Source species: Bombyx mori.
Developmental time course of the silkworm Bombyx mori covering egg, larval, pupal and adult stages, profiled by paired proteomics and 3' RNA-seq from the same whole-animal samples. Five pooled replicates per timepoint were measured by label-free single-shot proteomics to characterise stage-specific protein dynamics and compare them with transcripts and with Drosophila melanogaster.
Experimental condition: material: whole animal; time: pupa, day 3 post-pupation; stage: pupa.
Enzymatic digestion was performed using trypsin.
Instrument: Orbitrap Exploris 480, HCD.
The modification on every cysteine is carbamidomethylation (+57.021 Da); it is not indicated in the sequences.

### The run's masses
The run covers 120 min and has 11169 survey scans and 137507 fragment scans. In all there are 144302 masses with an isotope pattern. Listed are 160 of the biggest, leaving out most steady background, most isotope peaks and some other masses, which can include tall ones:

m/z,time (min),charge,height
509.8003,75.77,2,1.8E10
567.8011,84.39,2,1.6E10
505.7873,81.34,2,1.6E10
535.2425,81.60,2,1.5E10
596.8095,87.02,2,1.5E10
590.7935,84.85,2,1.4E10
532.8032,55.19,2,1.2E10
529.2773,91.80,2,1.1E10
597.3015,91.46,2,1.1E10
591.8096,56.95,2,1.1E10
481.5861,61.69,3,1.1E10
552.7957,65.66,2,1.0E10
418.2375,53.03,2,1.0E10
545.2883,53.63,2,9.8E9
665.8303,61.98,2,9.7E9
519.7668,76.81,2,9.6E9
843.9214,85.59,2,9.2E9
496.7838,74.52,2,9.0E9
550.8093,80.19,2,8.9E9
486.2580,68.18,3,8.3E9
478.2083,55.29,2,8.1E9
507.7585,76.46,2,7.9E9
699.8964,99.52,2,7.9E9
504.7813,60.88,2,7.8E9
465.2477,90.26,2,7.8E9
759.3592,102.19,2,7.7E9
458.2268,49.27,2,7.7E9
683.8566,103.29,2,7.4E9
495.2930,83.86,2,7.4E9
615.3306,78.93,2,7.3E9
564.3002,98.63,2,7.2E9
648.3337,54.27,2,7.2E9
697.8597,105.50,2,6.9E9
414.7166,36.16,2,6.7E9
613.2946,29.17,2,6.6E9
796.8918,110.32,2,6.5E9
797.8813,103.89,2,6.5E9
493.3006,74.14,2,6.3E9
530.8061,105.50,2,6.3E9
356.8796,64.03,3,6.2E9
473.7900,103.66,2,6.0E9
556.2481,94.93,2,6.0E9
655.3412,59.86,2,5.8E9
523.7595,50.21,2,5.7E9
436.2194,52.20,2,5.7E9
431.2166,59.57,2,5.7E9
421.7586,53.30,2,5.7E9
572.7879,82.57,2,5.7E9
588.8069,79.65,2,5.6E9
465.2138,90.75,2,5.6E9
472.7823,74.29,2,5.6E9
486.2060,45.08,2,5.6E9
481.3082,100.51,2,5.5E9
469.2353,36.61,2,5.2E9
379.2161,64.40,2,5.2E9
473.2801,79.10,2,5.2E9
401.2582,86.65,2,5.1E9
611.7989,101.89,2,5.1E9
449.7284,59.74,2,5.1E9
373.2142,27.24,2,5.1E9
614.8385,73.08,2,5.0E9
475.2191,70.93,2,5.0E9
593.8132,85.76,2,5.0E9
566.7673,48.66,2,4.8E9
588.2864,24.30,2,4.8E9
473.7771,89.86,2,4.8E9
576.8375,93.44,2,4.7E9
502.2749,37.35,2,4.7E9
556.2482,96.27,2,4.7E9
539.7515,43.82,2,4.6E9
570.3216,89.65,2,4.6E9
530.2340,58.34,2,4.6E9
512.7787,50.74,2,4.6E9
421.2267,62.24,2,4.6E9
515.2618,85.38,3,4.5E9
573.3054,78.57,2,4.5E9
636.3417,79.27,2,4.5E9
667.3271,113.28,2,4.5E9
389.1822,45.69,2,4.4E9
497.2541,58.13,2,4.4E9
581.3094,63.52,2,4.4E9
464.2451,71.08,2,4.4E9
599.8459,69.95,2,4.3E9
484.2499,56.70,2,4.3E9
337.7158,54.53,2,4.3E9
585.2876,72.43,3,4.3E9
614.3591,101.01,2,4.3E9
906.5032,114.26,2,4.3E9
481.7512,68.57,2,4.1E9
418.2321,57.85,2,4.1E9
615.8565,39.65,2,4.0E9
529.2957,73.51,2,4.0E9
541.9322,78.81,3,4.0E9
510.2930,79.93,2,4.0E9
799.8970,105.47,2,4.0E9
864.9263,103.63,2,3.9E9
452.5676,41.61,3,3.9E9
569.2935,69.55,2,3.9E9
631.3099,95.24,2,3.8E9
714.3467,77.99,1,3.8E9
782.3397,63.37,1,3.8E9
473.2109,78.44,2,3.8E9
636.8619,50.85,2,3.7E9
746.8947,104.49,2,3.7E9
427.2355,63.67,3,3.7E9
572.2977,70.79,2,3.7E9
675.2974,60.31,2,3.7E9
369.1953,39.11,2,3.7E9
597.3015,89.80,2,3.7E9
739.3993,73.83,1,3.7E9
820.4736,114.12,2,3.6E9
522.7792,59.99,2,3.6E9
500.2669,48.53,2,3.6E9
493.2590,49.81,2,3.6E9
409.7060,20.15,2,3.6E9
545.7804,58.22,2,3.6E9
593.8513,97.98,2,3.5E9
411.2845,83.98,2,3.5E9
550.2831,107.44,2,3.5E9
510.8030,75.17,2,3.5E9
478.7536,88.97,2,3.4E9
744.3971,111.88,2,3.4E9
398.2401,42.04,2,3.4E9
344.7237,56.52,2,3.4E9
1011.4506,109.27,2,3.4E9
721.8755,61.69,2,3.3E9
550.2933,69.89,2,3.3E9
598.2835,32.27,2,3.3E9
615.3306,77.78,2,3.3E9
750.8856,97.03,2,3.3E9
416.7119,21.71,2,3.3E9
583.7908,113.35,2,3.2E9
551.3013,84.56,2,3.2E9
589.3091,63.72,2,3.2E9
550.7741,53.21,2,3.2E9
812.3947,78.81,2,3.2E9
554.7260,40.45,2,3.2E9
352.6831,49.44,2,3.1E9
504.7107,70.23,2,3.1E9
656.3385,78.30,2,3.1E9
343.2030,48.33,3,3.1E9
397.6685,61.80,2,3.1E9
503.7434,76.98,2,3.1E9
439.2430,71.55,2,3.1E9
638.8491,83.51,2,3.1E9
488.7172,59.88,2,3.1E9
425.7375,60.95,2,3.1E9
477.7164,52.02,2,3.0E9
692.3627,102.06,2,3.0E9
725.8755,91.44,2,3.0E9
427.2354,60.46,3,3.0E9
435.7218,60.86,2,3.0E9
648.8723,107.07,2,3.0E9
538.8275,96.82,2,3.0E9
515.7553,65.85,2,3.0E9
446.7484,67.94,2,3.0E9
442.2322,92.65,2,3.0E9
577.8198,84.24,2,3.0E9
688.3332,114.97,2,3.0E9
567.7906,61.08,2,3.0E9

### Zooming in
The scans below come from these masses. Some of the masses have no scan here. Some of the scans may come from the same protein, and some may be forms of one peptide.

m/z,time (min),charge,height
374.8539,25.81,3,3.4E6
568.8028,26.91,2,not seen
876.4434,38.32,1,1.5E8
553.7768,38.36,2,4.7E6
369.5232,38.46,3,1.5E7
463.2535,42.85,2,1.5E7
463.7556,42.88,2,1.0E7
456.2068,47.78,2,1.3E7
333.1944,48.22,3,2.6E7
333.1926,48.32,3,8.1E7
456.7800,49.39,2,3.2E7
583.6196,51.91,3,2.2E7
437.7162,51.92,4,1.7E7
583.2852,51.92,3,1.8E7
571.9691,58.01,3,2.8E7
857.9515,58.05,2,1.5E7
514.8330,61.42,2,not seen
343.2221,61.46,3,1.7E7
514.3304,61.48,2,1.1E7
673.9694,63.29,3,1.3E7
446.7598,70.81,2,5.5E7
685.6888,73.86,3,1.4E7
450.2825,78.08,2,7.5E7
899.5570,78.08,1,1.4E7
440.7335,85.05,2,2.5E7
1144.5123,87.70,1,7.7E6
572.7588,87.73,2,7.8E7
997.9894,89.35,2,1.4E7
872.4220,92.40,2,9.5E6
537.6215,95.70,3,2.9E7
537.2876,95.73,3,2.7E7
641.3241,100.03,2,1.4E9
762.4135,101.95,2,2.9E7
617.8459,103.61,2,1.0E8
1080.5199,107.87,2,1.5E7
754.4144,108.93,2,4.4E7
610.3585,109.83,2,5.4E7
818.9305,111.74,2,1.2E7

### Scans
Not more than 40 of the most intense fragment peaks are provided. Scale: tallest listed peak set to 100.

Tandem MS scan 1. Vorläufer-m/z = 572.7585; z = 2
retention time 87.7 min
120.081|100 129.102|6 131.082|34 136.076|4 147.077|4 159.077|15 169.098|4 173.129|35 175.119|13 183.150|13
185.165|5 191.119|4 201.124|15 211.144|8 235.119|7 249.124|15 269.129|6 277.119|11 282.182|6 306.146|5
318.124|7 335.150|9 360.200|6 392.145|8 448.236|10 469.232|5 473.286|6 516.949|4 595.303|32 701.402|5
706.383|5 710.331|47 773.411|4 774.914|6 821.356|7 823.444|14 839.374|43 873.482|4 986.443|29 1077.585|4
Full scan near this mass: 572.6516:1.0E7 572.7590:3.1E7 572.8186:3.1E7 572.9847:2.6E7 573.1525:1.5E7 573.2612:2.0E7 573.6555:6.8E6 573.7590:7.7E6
Annotation:
- y1, 175.119
- y2, 335.150
- y3, 448.236
- y4, 595.303
- y5, 710.331
- y6, 839.374
- y7, 986.443
- b2, 159.077
- b3, 306.146
- y2-NH3, 318.124
- y6-H2O, 821.356
- a2, 131.082
- FE-CO internal, 249.124
- FE internal, 277.119
- FED internal, 392.145
- imm(F), 120.081
Best hit: SAFEDFLCR, high
Source protein: Neurochondrin-like protein (A0A8R1WEC6)

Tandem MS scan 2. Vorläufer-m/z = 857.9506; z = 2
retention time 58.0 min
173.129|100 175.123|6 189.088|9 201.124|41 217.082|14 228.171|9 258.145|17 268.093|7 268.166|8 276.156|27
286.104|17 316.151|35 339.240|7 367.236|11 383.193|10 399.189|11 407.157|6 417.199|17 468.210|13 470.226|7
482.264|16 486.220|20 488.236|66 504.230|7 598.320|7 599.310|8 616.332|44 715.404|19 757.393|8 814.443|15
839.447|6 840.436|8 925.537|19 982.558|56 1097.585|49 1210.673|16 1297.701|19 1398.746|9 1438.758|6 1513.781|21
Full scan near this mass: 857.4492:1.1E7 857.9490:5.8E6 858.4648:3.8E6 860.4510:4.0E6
Annotation:
- y2, 276.156
- y4, 488.236
- y5, 616.332
- y6, 715.404
- y8, 925.537
- y9, 982.558
- y10, 1097.585
- y11, 1210.673
- y12, 1297.701
- y13, 1398.746
- y14, 1513.781
- y14++, 757.393
- b2, 201.124
- b3, 316.151
- b4, 417.199
- b5, 504.230
- b14, 1438.758
- y2-H2O, 258.145
- y4-H2O, 470.226
- y5-H2O, 598.320
- b4-H2O, 399.189
- b5-H2O, 486.220
- b6-H2O, 599.310
- a2, 173.129
- TS internal, 189.088
- DT internal, 217.082
- VK internal, 228.171
- GPI internal, 268.166
- GPIV internal, 367.236
- IDGP internal, 383.193
Best hit: TVDTSIDGPIVKPDEK picked at isotope +1, high
Source protein: Hemolin (A0A8R2QSF8)

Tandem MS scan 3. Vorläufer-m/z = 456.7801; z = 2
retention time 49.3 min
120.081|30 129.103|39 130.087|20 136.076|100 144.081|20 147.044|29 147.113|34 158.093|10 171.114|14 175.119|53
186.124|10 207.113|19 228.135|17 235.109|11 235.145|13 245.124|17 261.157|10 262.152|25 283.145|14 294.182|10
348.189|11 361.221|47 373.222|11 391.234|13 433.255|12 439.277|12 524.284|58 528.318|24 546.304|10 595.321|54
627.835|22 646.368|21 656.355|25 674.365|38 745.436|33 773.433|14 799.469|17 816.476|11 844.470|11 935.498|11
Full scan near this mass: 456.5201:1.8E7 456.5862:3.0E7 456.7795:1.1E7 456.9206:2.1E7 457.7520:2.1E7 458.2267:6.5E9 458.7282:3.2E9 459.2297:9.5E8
Annotation:
- y1, 147.113
- y5, 528.318
- y8, 799.469
- b2, 171.114
- y1-H2O, 129.103
- y1-NH3, 130.087
- y8-H2O++, 391.234
Best hit: IGTLAPNVK, fairly high
Source protein: Neurochondrin-like protein (A0A8R1WEC6)
Probable co-eluting peptide: LYRPGSVAYVSR, 3+, precursor 456.59. Ions: y1 175.119, y2 262.152, y3 361.221, b3 433.255, y4 524.284, y5 595.321, b6 674.365, b7 773.433, b8 844.470, y9 935.498

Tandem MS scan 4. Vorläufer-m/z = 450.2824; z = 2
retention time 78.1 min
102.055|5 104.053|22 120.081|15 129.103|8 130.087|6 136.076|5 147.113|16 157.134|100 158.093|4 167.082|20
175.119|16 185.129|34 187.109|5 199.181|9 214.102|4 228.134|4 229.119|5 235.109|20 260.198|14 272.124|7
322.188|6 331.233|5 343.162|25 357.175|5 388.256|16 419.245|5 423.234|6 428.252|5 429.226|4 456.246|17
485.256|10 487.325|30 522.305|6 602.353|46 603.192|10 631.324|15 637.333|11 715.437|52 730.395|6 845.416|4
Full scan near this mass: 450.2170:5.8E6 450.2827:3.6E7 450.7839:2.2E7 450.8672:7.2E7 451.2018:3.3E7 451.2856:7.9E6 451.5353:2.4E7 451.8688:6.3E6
Annotation:
- y1, 147.113
- y2, 260.198
- y3, 331.233
- y4, 388.256
- y5, 487.325
- y6, 602.353
- y7, 715.437
- b2, 185.129
- y1-H2O, 129.103
- y1-NH3, 130.087
- a2, 157.134
- VGA internal, 228.134
- ID internal, 229.119
- DVG internal, 272.124
- DVGA internal, 343.162
Best hit: ALIDVGAIK, high
Source protein: Neurochondrin-like protein (A0A8R1WEC6)

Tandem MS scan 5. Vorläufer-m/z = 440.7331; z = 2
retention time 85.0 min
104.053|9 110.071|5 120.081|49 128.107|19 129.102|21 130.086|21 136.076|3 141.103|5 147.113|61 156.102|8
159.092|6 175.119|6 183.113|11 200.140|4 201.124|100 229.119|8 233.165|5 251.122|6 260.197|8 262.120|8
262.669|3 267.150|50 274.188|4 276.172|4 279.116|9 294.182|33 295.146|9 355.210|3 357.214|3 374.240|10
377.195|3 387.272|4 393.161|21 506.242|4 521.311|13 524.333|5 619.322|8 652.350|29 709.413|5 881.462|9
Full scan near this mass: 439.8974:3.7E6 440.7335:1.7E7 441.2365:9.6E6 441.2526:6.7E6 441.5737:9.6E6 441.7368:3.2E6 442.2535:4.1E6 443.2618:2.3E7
Annotation:
- y1, 147.113
- y2, 260.197
- y3, 374.240
- y4, 521.311
- y5, 652.350
- b2, 229.119
- y1-H2O, 129.102
- y1-NH3, 130.086
- y3-NH3, 357.214
- a2, 201.124
- MF-CO internal, 251.122
- FN internal, 262.120
- MF internal, 279.116
- MFN internal, 393.161
- IMFN internal, 506.242
- imm(M), 104.053
- imm(F), 120.081
Best hit: DIMFNLK, fairly high
Source protein: Neurochondrin-like protein (A0A8R1WEC6)

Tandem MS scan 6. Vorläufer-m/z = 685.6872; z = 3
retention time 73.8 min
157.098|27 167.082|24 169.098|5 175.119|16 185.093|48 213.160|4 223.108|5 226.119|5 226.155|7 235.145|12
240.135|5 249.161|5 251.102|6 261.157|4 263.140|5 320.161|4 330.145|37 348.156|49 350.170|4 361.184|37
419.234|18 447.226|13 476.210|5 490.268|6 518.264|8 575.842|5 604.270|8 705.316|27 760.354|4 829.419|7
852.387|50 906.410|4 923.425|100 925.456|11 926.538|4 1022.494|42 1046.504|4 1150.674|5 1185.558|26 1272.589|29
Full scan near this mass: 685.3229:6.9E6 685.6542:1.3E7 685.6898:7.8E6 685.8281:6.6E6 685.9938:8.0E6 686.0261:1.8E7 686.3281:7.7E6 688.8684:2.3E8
Annotation:
- y2, 261.157
- y10, 1150.674
- y10++, 575.842
Best hit: YGPAAWGSDPKPFHALVNK, low
Source protein: Neurochondrin-like protein (A0A8R1WEC6), if the peptide is right

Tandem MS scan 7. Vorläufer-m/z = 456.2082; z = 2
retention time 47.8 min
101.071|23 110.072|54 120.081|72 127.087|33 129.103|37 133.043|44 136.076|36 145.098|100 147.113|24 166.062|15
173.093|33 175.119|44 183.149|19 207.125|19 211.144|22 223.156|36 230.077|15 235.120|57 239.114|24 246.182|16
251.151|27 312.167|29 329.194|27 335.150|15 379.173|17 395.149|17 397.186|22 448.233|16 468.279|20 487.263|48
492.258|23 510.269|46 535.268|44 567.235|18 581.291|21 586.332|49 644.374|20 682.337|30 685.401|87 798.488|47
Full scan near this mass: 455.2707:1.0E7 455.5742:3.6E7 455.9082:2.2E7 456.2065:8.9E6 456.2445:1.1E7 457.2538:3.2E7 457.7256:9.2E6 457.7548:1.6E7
Annotation:
- y1, 175.119
- y2, 335.150
- y3, 448.233
- y4, 535.268
- y5, 682.337
- b2, 230.077
- imm(F), 120.081
- imm(C(cam)), 133.043
Best hit: NDFSICR, high
Source protein: Neurochondrin-like protein (A0A8R1WEC6)
Probable co-eluting peptide: TACPHIVVGTPGR, 3+, precursor 455.58. Ions: b2 173.093, y3 329.194, y5 487.263, b5 567.235, y6 586.332, y7 685.401, y8 798.488

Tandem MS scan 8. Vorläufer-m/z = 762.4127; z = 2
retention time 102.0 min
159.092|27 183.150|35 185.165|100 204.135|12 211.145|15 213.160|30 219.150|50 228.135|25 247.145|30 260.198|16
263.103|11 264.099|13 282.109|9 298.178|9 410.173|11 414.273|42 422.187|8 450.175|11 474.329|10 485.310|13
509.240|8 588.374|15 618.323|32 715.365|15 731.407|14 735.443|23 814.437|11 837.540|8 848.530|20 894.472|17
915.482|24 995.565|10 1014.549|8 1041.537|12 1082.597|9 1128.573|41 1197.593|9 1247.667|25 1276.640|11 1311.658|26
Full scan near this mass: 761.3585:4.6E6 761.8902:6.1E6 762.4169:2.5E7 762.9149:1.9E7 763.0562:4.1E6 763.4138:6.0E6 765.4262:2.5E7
Annotation:
- y2, 260.198
- y4, 474.329
- y5, 588.374
- y6, 735.443
- y7, 848.530
- y8, 995.565
- y9, 1082.597
- y11, 1311.658
- b2, 213.160
- y11-CH4SO, 1247.667
- a2, 185.165
Best hit: IVDNSM[Oxidation]LFNTLLK, high
Source protein: Neurochondrin-like protein (A0A8R1WEC6)
Probable co-eluting peptide: VFFDVTVDDAPLGK, 2+, precursor 761.89. Ions: y2 204.135, b2 247.145, y4 414.273, y5 485.310, b4 509.240, y7 715.365, y8 814.437, y9 915.482, y10 1014.549, y12 1276.640

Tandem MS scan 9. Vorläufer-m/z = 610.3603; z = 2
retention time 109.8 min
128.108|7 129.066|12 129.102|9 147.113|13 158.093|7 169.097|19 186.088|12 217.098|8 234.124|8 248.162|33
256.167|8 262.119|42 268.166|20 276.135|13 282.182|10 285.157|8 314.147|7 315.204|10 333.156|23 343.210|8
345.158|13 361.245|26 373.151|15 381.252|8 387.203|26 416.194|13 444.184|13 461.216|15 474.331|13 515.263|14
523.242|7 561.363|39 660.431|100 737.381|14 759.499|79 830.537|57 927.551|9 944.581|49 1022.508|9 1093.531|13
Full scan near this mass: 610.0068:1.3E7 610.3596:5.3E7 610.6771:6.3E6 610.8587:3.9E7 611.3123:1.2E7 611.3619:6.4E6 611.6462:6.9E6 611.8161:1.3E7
Annotation:
- y1, 147.113
- y2, 248.162
- y3, 361.245
- y4, 474.331
- y5, 561.363
- y6, 660.431
- y7, 759.499
- y8, 830.537
- y9, 944.581
- b2, 129.066
- b3, 276.135
- b5, 461.216
- y1-H2O, 129.102
- y9-NH3, 927.551
- b4-NH3, 373.151
- b5-NH3, 444.184
- NA-CO internal, 158.093
- NA internal, 186.088
- FN-CO internal, 234.124
- FN internal, 262.119
- NAV internal, 285.157
- AFN internal, 333.156
Best hit: GAFNAVVSLLTK, fairly high
Source protein: Neurochondrin-like protein (A0A8R1WEC6)

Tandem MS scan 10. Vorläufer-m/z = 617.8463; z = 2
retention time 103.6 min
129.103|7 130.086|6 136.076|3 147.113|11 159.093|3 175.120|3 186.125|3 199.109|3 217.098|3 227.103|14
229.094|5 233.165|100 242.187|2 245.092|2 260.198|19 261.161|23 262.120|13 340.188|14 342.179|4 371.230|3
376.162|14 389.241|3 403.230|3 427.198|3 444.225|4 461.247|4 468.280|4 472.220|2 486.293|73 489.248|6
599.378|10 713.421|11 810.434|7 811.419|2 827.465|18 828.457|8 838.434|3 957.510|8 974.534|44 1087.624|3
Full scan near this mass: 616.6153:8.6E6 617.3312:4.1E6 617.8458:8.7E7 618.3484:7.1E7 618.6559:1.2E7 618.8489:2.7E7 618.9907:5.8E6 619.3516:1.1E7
Annotation:
- y1, 147.113
- y2, 260.198
- y3, 389.241
- y4, 486.293
- y5, 599.378
- y6, 713.421
- y7, 827.465
- y8, 974.534
- y9, 1087.624
- b2, 261.161
- y1-H2O, 129.103
- y1-NH3, 130.086
- y2-H2O, 242.187
- y3-H2O, 371.230
- y4-H2O, 468.280
- y7-NH3, 810.434
- y8-NH3, 957.510
- a2, 233.165
- PE-CO internal, 199.109
- PE internal, 227.103
- NN internal, 229.094
- FN internal, 262.120
- LPE internal, 340.188
- NNL internal, 342.179
- FNN internal, 376.162
- IFNN internal, 489.248
Best hit: FIFNNLPELK, high
Source protein: Neurochondrin-like protein (A0A8R1WEC6)

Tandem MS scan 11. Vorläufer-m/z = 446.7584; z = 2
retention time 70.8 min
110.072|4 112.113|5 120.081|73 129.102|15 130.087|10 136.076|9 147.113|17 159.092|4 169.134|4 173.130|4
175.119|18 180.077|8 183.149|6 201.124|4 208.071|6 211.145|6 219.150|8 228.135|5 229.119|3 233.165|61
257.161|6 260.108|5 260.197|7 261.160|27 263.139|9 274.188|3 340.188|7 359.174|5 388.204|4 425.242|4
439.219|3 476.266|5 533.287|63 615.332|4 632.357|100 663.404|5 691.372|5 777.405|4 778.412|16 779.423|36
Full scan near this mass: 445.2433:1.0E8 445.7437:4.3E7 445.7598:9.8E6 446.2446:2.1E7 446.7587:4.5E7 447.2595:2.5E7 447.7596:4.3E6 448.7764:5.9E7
Annotation:
- y1, 175.119
- y2, 274.188
- y4, 476.266
- y5, 533.287
- y6, 632.357
- y7, 779.423
- b2, 261.160
- y2-NH3, 257.161
- y3-NH3, 388.204
- y6-NH3, 615.332
- a2, 233.165
- VGA internal, 228.135
- GAM internal, 260.108
- VGAM internal, 359.174
- imm(F), 120.081
Best hit: IFVGAMVR, high
Source protein: Neurochondrin-like protein (A0A8R1WEC6)

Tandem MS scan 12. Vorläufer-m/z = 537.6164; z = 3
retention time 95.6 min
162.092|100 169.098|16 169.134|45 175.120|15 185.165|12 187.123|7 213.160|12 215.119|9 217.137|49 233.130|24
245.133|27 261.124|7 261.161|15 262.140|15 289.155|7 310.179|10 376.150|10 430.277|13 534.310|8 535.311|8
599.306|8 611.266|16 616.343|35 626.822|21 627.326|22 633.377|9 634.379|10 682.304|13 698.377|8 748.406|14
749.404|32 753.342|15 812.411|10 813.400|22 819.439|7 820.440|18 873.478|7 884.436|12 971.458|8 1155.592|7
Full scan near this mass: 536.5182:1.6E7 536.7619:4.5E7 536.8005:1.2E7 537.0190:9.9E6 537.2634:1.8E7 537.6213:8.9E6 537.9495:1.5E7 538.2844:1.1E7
Annotation:
- y2, 262.140
- y8, 971.458
- y10, 1155.592
- y11++, 626.822
- b2, 245.133
- a2, 217.137
- y11++ isotope, 627.326
Best hit: LMLPALCHLAVEDK picked at isotope +1, low
Source protein: Neurochondrin-like protein (A0A8R1WEC6), if the peptide is right

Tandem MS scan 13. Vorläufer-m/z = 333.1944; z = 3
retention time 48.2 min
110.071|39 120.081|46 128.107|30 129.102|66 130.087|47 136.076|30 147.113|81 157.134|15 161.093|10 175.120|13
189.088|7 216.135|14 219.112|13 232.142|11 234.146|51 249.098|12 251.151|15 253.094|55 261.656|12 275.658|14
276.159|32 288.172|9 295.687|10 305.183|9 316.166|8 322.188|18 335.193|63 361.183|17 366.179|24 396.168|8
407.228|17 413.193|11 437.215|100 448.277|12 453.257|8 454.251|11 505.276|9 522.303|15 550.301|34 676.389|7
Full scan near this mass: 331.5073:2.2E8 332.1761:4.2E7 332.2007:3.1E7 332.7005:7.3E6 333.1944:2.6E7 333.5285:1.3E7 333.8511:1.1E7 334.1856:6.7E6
Annotation:
- y1, 147.113
- y2, 234.146
- y3, 335.193
- y4, 448.277
- y6, 676.389
- y7++, 407.228
- b3, 322.188
- b4, 437.215
- b4++, 219.112
- b5, 550.301
- y1-H2O, 129.102
- y1-NH3, 130.087
- y2-H2O, 216.135
- a2, 157.134
- a5, 522.303
- TS-CO internal, 161.093
- TS internal, 189.088
- LH internal, 251.151
- HD internal, 253.094
- LHD internal, 366.179
- imm(H), 110.071
Best hit: ALHDILTSK, high
Source protein: Neurochondrin-like protein (A0A8R1WEC6)

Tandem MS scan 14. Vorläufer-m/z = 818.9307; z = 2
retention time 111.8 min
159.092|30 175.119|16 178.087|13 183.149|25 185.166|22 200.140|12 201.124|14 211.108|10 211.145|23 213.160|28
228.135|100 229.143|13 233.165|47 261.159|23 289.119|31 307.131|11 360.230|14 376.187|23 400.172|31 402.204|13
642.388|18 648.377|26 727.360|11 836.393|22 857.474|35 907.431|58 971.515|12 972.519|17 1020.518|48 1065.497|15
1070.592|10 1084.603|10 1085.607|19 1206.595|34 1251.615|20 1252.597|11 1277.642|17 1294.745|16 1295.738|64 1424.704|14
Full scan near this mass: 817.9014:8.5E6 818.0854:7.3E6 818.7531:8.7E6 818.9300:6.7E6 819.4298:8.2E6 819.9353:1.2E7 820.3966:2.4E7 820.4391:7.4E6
Annotation:
- y1, 175.119
- y7, 836.393
- y8, 907.431
- y9, 1020.518
- y10, 1206.595
- y11, 1277.642
- y12, 1424.704
- b2, 213.160
- b3, 360.230
- a2, 185.166
- imm(W), 159.092
Best hit: VLFAWIAQETTAMR, high
Source protein: Neurochondrin-like protein (A0A8R1WEC6)

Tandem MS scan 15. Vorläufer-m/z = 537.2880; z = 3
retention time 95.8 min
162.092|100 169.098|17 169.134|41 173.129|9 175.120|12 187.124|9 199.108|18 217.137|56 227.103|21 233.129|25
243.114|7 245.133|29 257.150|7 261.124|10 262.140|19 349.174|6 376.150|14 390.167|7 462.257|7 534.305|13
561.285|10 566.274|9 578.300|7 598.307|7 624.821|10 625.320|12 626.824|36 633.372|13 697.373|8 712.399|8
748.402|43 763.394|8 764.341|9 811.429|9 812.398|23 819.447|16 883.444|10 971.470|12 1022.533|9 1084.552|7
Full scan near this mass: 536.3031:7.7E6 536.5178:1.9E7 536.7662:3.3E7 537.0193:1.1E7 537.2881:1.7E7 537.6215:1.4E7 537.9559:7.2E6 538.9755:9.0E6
Annotation:
- y2, 262.140
- y5, 561.285
- y7, 811.429
- y8, 971.470
- y9, 1084.552
- y10++, 578.300
- y11++, 626.824
- b2, 245.133
- a2, 217.137
Best hit: LMLPALCHLAVEDK, high
Source protein: Neurochondrin-like protein (A0A8R1WEC6)
Probable co-eluting peptide: GNHTGVESLPEYFHLLSDK, 4+, precursor 536.51. Ions: y3 349.174, y4 462.257, b6 566.274, y6 712.399, y8 1022.533

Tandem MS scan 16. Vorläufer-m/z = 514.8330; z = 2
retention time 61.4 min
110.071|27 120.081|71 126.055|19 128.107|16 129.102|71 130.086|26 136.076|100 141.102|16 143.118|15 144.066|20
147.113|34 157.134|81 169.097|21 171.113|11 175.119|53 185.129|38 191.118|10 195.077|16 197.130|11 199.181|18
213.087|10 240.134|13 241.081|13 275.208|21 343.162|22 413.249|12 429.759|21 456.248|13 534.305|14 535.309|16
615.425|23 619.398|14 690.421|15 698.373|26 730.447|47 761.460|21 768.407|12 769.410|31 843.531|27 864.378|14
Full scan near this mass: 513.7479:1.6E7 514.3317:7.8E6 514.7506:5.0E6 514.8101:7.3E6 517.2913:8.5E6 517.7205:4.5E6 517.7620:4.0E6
Annotation:
- y1, 147.113
- y2, 275.208
- y6, 615.425
- y7, 730.447
- y8, 843.531
- b2, 185.129
- y1-H2O, 129.102
- y1-NH3, 130.086
- a2, 157.134
- DVGA internal, 343.162
Best hit: ALIDVGAIKK picked at isotope +1, high
Source protein: Neurochondrin-like protein (A0A8R1WEC6)

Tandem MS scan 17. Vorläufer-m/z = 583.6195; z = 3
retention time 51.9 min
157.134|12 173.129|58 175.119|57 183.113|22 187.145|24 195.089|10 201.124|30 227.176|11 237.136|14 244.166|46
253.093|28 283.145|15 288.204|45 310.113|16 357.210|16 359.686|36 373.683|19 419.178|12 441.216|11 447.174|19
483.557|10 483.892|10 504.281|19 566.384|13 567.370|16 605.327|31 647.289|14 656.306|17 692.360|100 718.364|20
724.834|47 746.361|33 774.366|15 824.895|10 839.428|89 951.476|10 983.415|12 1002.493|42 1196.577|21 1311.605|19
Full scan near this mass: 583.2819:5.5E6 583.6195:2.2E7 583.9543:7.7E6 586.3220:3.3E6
Annotation:
- y1, 175.119
- y2, 288.204
- y4, 504.281
- y5, 605.327
- y6, 692.360
- y7, 839.428
- y8, 1002.493
- y10, 1196.577
- y11, 1311.605
- y11++, 656.306
- y12++, 724.834
- y12+++, 483.557
- y13++, 774.366
- y14++, 824.895
- b2, 201.124
- b7, 746.361
- b7++, 373.683
- b2-H2O, 183.113
- a2, 173.129
- a7, 718.364
- GH internal, 195.089
- VH internal, 237.136
- HD internal, 253.093
- HDG internal, 310.113
- HDGH internal, 447.174
- y12+++ isotope, 483.892
Best hit: VTVHDGHYFSTSELR picked at isotope +1, high
Source protein: Hemolin (A0A8R2QSF8)

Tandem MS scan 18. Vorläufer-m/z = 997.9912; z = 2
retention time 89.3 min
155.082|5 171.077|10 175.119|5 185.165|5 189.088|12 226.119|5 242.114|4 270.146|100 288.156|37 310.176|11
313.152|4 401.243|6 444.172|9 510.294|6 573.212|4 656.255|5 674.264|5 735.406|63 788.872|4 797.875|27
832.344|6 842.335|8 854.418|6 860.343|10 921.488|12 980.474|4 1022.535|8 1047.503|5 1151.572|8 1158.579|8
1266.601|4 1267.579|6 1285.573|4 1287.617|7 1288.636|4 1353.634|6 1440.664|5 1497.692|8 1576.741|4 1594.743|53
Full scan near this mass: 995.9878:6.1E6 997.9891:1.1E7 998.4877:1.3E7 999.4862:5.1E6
Annotation:
- y2, 310.176
- y4, 510.294
- y6, 735.406
- y7, 921.488
- y8, 1022.535
- y9, 1151.572
- y10, 1266.601
- y11, 1353.634
- y12, 1440.664
- y13, 1497.692
- y14, 1594.743
- y14++, 797.875
- y15++, 854.418
- b2, 189.088
- b3, 288.156
- b4, 401.243
- y14-H2O, 1576.741
- y14-H2O++, 788.872
- b2-H2O, 171.077
- b3-H2O, 270.146
- PG internal, 155.082
- PQ internal, 226.119
- PGS internal, 242.114
- PQS internal, 313.152
- PGSSD internal, 444.172
Best hit: STVLPGSSDETWPQSIYK, high
Source protein: Neurochondrin-like protein (A0A8R1WEC6)

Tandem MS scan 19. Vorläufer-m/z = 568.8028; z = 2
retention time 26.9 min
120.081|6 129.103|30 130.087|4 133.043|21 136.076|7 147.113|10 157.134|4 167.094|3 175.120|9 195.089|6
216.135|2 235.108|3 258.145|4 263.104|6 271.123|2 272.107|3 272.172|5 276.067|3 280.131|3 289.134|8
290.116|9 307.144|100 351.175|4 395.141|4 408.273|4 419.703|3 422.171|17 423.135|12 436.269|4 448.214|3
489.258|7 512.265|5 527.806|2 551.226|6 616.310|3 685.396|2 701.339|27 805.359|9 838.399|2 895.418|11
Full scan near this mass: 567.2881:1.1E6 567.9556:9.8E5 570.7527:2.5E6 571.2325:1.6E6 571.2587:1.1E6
Annotation:
- y1, 175.120
- y3, 489.258
- y5, 701.339
- y5++, 351.175
- y6, 838.399
- y6++, 419.703
- y7, 895.418
- y7++, 448.214
- y8++, 512.265
- b4, 436.269
- a4, 408.273
Best hit: LKGHPDWQR, high
Source protein: Hemolin (A0A8R2QSF8)

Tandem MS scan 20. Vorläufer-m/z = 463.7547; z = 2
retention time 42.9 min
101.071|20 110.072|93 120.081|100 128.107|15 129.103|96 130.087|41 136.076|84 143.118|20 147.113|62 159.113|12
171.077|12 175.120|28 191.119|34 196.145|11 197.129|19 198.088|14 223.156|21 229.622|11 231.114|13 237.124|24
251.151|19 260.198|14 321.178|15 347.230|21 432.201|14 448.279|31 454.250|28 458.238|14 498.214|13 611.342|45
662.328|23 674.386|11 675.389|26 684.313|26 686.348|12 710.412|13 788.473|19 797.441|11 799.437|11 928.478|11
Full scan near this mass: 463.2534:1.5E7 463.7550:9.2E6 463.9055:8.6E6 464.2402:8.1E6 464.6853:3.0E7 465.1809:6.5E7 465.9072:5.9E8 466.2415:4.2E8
Annotation:
- y1, 147.113
- y2, 260.198
- y3, 347.230
- y4, 448.279
- y5, 611.342
- y6, 710.412
- y7, 797.441
- y1-H2O, 129.103
- y1-NH3, 130.087
- b2-H2O, 198.088
- a1, 101.071
- p-H2O++, 454.250
- imm(Y), 136.076
Best hit: QSVYTSLK picked at isotope +1, high
Source protein: Neurochondrin-like protein (A0A8R1WEC6)

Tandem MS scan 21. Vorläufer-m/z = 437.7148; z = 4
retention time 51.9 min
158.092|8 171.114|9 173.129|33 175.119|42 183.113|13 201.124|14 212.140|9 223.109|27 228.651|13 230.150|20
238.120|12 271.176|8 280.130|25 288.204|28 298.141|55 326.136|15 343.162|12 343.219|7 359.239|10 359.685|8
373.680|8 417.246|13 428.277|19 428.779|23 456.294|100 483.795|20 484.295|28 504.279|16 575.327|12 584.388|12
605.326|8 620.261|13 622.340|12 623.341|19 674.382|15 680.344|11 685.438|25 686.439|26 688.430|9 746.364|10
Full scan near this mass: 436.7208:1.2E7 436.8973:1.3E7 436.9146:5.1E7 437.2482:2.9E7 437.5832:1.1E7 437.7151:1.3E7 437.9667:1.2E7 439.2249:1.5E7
Annotation:
- y1, 175.119
- y2, 288.204
- y3, 417.246
- y4, 504.279
- y5, 605.326
- b2, 201.124
- b7, 746.364
- b7++, 373.680
- y1-NH3, 158.092
- y2-NH3, 271.176
- b2-H2O, 183.113
- a2, 173.129
Best hit: VTVHDGHYFSTSELR, high
Source protein: Hemolin (A0A8R2QSF8)

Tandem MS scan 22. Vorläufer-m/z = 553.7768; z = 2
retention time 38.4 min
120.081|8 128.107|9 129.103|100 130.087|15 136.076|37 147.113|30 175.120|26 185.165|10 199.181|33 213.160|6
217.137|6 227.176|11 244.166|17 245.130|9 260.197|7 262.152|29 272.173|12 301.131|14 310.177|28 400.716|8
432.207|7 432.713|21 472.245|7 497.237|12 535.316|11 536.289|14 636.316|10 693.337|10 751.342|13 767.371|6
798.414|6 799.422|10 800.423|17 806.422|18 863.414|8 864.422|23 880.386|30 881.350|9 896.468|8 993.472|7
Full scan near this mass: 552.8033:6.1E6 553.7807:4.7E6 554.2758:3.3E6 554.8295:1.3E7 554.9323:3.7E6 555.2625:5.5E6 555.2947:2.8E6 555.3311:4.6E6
Annotation:
- y1, 175.120
- y2, 262.152
- y5, 636.316
- y6, 751.342
- y7, 880.386
- y8, 993.472
- y8++, 497.237
- b2, 227.176
- a2, 199.181
Best hit: LLEDMKDSR, fairly high
Source protein: Neurochondrin-like protein (A0A8R1WEC6)

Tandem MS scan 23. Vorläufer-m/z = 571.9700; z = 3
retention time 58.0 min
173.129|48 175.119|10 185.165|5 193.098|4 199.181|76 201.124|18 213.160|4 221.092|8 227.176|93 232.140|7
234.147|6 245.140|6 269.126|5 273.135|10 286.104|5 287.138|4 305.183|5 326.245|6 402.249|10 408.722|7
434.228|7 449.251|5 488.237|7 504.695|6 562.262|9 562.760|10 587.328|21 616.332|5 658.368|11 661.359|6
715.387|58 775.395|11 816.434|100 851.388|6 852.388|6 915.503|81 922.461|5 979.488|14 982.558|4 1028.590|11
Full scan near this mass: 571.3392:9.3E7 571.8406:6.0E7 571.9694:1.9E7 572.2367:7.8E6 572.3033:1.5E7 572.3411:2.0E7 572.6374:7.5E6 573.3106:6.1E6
Annotation:
- y4, 488.237
- y5, 616.332
- y9, 982.558
- b2, 201.124
- b15-H2O++, 775.395
- a2, 173.129
Best hit: TVDTSIDGPIVKPDEK, fairly high
Source protein: Hemolin (A0A8R2QSF8)
Probable co-eluting peptide: ILVTGAGQGIGR, 2+, precursor 571.34. Ions: y1 175.119, b2 227.176, y2 232.140, b3 326.245, y4 402.249, y6 587.328, y7 658.368, y8 715.387, y9 816.434, y10 915.503, y11 1028.590

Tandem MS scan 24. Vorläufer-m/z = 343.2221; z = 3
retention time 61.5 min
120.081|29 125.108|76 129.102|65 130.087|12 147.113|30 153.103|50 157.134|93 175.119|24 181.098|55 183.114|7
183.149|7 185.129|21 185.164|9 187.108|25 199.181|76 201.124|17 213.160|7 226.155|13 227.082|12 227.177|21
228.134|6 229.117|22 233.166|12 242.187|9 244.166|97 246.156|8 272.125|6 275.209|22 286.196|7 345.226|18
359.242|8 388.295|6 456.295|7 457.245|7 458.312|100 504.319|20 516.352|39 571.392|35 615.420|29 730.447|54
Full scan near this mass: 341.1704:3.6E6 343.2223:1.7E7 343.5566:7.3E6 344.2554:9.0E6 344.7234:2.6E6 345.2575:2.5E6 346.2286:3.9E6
Relative to scan 4, this peptide measures about 128.09 Da heavier. Recurring here: scan 4's b2 and y1. Moved by the same mass: scan 4's y2 to 388.295 (y3 here), y4 to 516.352 (y5 here), y5 to 615.420 (y6 here), y6 to 730.447 (y7 here).
Annotation:
- y1, 147.113
- y2, 275.209
- y3, 388.295
- y5, 516.352
- y6, 615.420
- y7, 730.447
- b2, 185.129
- y1-H2O, 129.102
- y1-NH3, 130.087
- a2, 157.134
- VGA internal, 228.134
- DVG internal, 272.125
Best hit: ALIDVGAIKK, high
Source protein: Neurochondrin-like protein (A0A8R1WEC6)

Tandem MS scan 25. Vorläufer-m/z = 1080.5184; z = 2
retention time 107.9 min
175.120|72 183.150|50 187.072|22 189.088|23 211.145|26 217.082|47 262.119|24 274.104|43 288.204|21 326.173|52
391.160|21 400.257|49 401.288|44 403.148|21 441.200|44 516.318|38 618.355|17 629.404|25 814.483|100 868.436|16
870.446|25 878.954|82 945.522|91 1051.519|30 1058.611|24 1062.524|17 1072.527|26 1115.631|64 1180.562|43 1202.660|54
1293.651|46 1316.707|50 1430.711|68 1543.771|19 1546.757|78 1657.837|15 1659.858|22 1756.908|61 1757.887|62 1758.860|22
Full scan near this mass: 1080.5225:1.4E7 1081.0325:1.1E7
Annotation:
- y1, 175.120
- y2, 288.204
- y3, 401.288
- y4, 516.318
- y5, 629.404
- y7, 814.483
- y8, 945.522
- y9, 1058.611
- y10, 1115.631
- y11, 1202.660
- y12, 1316.707
- y14, 1546.757
- y15, 1659.858
- y16, 1756.908
- y16++, 878.954
- b2, 217.082
- b3, 274.104
- b4, 403.148
- y16-NH3++, 870.446
- a2, 189.088
- PL-CO internal, 183.150
- EG internal, 187.072
- PL internal, 211.145
- PLD internal, 326.173
- PLDD internal, 441.200
Best hit: SEGEPLDDNSGLMGQIDLLR picked at isotope +1, high
Source protein: Neurochondrin-like protein (A0A8R1WEC6)

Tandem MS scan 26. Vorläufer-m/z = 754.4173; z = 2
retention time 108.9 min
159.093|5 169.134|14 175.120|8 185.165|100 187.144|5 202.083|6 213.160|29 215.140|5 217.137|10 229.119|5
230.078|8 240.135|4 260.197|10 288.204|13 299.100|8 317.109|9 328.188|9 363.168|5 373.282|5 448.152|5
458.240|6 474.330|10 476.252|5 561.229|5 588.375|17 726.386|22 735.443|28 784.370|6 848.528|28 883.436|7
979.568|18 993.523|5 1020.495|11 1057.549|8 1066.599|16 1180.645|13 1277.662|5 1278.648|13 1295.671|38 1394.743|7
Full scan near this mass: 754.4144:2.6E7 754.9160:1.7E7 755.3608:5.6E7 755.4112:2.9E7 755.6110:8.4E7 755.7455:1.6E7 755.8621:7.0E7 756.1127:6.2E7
Relative to scan 8, the neutral mass is about 15.99 Da lighter. Shared peaks include that scan's b2, y2, y4, y5, y6 and y7. Moved by the same mass: scan 8's y8 to 979.568, y9 to 1066.599, y11 to 1295.671.
Annotation:
- y2, 260.197
- y3, 373.282
- y4, 474.330
- y5, 588.375
- y6, 735.443
- y7, 848.528
- y8, 979.568
- y9, 1066.599
- y10, 1180.645
- y11, 1295.671
- y12, 1394.743
- b2, 213.160
- b3, 328.188
- y11-H2O, 1277.662
- y11-NH3, 1278.648
- a2, 185.165
- TL-CO internal, 187.144
- NS internal, 202.083
- TL internal, 215.140
- DN internal, 230.078
- DNS-H2O internal, 299.100
- DNS internal, 317.109
- FNT internal, 363.168
- DNSM internal, 448.152
- LFNT internal, 476.252
Best hit: IVDNSMLFNTLLK, high
Source protein: Neurochondrin-like protein (A0A8R1WEC6)

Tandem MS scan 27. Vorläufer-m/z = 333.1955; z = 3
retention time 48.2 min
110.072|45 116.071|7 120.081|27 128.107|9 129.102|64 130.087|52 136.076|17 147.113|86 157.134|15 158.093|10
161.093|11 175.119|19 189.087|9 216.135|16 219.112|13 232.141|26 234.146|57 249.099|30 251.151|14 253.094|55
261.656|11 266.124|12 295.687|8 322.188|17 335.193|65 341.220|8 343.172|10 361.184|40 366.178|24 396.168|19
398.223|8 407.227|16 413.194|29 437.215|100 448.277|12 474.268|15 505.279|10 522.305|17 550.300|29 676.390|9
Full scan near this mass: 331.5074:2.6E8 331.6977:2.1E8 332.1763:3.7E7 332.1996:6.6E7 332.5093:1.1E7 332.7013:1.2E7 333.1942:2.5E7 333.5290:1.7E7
Same precursor as scan 13 and at about the same time. Recurring here: that scan's b4++, b5, y1, y2, y3, y4, y6 and y7++.
Annotation:
- y1, 147.113
- y2, 234.146
- y3, 335.193
- y4, 448.277
- y6, 676.390
- y7++, 407.227
- b3, 322.188
- b4, 437.215
- b4++, 219.112
- b5, 550.300
- y1-H2O, 129.102
- y1-NH3, 130.087
- y2-H2O, 216.135
- y7-H2O++, 398.223
- a2, 157.134
- a5, 522.305
- TS-CO internal, 161.093
- TS internal, 189.087
- LH internal, 251.151
- HD internal, 253.094
- LHD internal, 366.178
- imm(H), 110.072
Best hit: ALHDILTSK, high
Source protein: Neurochondrin-like protein (A0A8R1WEC6)

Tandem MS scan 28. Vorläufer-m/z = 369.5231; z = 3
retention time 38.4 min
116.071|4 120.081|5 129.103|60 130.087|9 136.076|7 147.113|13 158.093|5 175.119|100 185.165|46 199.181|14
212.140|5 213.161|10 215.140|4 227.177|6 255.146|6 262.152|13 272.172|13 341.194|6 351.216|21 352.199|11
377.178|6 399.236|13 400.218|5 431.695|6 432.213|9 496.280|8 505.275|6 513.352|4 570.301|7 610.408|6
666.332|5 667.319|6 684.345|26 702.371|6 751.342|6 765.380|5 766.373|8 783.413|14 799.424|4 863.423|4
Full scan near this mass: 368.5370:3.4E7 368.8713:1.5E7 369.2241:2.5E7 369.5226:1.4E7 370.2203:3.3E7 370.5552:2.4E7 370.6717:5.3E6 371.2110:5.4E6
Same neutral mass as scan 22, in a different charge state and at about the same time. Recurring here: that scan's b2, y1, y2 and y6.
Annotation:
- y1, 175.119
- y2, 262.152
- y3, 377.178
- y4, 505.275
- y6, 751.342
- b2, 227.177
- y1-NH3, 158.093
- y7-H2O++, 431.695
- a2, 199.181
Best hit: LLEDMKDSR, high
Source protein: Neurochondrin-like protein (A0A8R1WEC6)
Probable co-eluting peptide: VILVNTQGHK, 3+, precursor 370.22. Ions: y1 147.113, b2 213.161, y3 341.194, y5 570.301, y6 684.345, y7 783.413

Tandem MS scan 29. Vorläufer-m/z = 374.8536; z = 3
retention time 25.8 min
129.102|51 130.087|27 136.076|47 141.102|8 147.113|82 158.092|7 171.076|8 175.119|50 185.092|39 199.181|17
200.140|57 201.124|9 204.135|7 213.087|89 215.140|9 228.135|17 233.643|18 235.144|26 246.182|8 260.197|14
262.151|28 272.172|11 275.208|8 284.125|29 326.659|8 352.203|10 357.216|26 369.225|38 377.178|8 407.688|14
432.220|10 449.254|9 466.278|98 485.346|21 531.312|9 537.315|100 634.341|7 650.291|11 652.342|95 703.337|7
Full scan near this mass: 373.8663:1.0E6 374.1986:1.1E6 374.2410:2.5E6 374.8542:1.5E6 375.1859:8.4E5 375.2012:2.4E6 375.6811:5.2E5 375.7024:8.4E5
Relative to scan 28, this peptide measures about 15.99 Da heavier. Recurring here: that scan's y1, y2 and y3.
Annotation:
- y1, 175.119
- y2, 262.151
- y3, 377.178
- y5++, 326.659
- y1-NH3, 158.092
- y6-CH4SO, 703.337
- a2, 199.181
Best hit: LLEDM[Oxidation]KDSR, fairly high
Source protein: Neurochondrin-like protein (A0A8R1WEC6)

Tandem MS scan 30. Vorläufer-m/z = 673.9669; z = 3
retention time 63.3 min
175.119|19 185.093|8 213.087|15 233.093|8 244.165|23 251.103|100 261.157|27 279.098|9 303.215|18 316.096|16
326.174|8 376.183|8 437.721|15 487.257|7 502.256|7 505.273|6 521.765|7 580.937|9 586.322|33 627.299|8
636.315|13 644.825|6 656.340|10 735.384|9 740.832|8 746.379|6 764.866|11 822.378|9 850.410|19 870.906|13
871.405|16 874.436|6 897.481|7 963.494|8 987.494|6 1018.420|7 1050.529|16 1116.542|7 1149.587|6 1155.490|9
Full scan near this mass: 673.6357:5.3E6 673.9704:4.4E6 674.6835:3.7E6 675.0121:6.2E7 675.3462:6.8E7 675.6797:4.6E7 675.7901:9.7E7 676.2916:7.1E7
Annotation:
- y2, 261.157
- y3, 376.183
- y5, 586.322
- y8, 987.494
- y9, 1116.542
- y10++, 627.299
- y13++, 764.866
- y14++, 822.378
- y15++, 870.906
- y15+++, 580.937
- b2, 279.098
- a2, 251.103
- PD-CO internal, 185.093
- PD internal, 213.087
- PLD internal, 326.174
- y15++ isotope, 871.405
Best hit: DYPDAGFHEYTHPLDNK picked at isotope +1, high
Source protein: Hemolin (A0A8R2QSF8)

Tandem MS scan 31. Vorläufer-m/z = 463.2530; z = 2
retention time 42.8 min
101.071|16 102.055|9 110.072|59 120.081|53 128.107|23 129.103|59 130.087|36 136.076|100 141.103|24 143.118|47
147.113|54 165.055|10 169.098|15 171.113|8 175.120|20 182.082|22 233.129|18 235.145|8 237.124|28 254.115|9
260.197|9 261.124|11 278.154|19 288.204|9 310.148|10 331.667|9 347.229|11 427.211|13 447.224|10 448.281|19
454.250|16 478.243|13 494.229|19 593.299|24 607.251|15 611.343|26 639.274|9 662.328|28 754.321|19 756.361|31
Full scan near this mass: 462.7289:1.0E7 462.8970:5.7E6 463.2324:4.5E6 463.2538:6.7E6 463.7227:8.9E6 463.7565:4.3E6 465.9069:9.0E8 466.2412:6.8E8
Annotation:
- y1, 147.113
- y2, 260.197
- y3, 347.229
- y4, 448.281
- y5, 611.343
- y1-H2O, 129.103
- y1-NH3, 130.087
- a1, 101.071
- p-H2O++, 454.250
- imm(Y), 136.076
Best hit: QSVYTSLK, high
Source protein: Neurochondrin-like protein (A0A8R1WEC6)

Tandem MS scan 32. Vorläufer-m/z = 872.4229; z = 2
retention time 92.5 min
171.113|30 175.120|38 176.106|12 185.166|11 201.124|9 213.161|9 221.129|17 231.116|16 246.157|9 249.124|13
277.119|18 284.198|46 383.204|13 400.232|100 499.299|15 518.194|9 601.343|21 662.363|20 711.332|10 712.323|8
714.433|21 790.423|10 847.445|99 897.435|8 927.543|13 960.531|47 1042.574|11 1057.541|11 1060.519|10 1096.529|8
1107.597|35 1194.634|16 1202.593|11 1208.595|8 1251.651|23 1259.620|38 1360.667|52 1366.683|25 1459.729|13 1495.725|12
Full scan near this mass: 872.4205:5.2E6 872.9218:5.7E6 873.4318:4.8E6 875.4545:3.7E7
Annotation:
- y1, 175.120
- y2, 246.157
- y4, 400.232
- y5, 499.299
- y6, 662.363
- y7, 790.423
- y8, 847.445
- y9, 960.531
- y10, 1107.597
- y11, 1194.634
- y12, 1251.651
- y13, 1366.683
- y14, 1495.725
- b2, 249.124
- y4-NH3, 383.204
- b2-H2O, 231.116
- a2, 221.129
- IG internal, 171.113
Best hit: FTEDGSFIGQYVPGAR, high
Source protein: Hemolin (A0A8R2QSF8)

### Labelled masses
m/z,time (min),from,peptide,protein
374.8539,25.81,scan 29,LLEDM[Oxidation]KDSR,Neurochondrin-like protein (A0A8R1WEC6)
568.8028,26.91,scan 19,LKGHPDWQR,Hemolin (A0A8R2QSF8)
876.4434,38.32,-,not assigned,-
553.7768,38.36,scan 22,LLEDMKDSR,Neurochondrin-like protein (A0A8R1WEC6)
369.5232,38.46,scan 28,LLEDMKDSR,Neurochondrin-like protein (A0A8R1WEC6)
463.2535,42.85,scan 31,QSVYTSLK,Neurochondrin-like protein (A0A8R1WEC6)
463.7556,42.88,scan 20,QSVYTSLK picked at isotope +1,Neurochondrin-like protein (A0A8R1WEC6)
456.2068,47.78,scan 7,NDFSICR,Neurochondrin-like protein (A0A8R1WEC6)
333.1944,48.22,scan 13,ALHDILTSK,Neurochondrin-like protein (A0A8R1WEC6)
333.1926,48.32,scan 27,ALHDILTSK,Neurochondrin-like protein (A0A8R1WEC6)
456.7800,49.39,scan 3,IGTLAPNVK,Neurochondrin-like protein (A0A8R1WEC6)
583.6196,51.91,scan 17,VTVHDGHYFSTSELR picked at isotope +1,Hemolin (A0A8R2QSF8)
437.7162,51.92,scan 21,VTVHDGHYFSTSELR,Hemolin (A0A8R2QSF8)
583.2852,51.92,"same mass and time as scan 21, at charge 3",VTVHDGHYFSTSELR,Hemolin (A0A8R2QSF8)
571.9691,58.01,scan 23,TVDTSIDGPIVKPDEK,Hemolin (A0A8R2QSF8)
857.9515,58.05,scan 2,TVDTSIDGPIVKPDEK picked at isotope +1,Hemolin (A0A8R2QSF8)
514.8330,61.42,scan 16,ALIDVGAIKK picked at isotope +1,Neurochondrin-like protein (A0A8R1WEC6)
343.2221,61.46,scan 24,ALIDVGAIKK,Neurochondrin-like protein (A0A8R1WEC6)
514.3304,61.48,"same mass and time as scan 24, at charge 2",ALIDVGAIKK,Neurochondrin-like protein (A0A8R1WEC6)
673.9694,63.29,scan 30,DYPDAGFHEYTHPLDNK picked at isotope +1,Hemolin (A0A8R2QSF8)
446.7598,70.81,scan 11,IFVGAMVR,Neurochondrin-like protein (A0A8R1WEC6)
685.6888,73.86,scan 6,YGPAAWGSDPKPFHALVNK (uncertain),"Neurochondrin-like protein (A0A8R1WEC6), if the peptide is right"
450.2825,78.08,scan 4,ALIDVGAIK,Neurochondrin-like protein (A0A8R1WEC6)
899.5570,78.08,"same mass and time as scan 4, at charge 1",ALIDVGAIK,Neurochondrin-like protein (A0A8R1WEC6)
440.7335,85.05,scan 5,DIMFNLK,Neurochondrin-like protein (A0A8R1WEC6)
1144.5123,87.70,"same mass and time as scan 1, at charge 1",SAFEDFLCR,Neurochondrin-like protein (A0A8R1WEC6)
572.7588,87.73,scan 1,SAFEDFLCR,Neurochondrin-like protein (A0A8R1WEC6)
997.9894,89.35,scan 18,STVLPGSSDETWPQSIYK,Neurochondrin-like protein (A0A8R1WEC6)
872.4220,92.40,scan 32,FTEDGSFIGQYVPGAR,Hemolin (A0A8R2QSF8)
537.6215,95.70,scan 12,LMLPALCHLAVEDK picked at isotope +1 (uncertain),"Neurochondrin-like protein (A0A8R1WEC6), if the peptide is right"
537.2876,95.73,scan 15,LMLPALCHLAVEDK,Neurochondrin-like protein (A0A8R1WEC6)
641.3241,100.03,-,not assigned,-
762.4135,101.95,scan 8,IVDNSM[Oxidation]LFNTLLK,Neurochondrin-like protein (A0A8R1WEC6)
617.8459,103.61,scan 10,FIFNNLPELK,Neurochondrin-like protein (A0A8R1WEC6)
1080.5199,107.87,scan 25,SEGEPLDDNSGLMGQIDLLR picked at isotope +1,Neurochondrin-like protein (A0A8R1WEC6)
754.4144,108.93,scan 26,IVDNSMLFNTLLK,Neurochondrin-like protein (A0A8R1WEC6)
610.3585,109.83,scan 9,GAFNAVVSLLTK,Neurochondrin-like protein (A0A8R1WEC6)
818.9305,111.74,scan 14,VLFAWIAQETTAMR,Neurochondrin-like protein (A0A8R1WEC6)

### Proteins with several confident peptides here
- Scans 1, 3, 4, 5, 7, 8, 9, 10, 11, 13, 14, 15, 16, 18, 20, 22, 24, 25, 26, 27, 28, 29 and 31: 17 peptides of Neurochondrin-like protein (A0A8R1WEC6). These scans cover residues 143-152, 226-252, 345-364, 380-401, 433-466, 469-475, 518-526, 546-568, 598-604 and 684-701 of its 737 residues. Scans 6 and 12 may belong here too.
- Scans 2, 17, 19, 21, 23, 30 and 32: 5 peptides of Hemolin (A0A8R2QSF8). These scans cover residues 1054-1062, 1087-1117, 1165-1181 and 1212-1227 of its 1255 residues.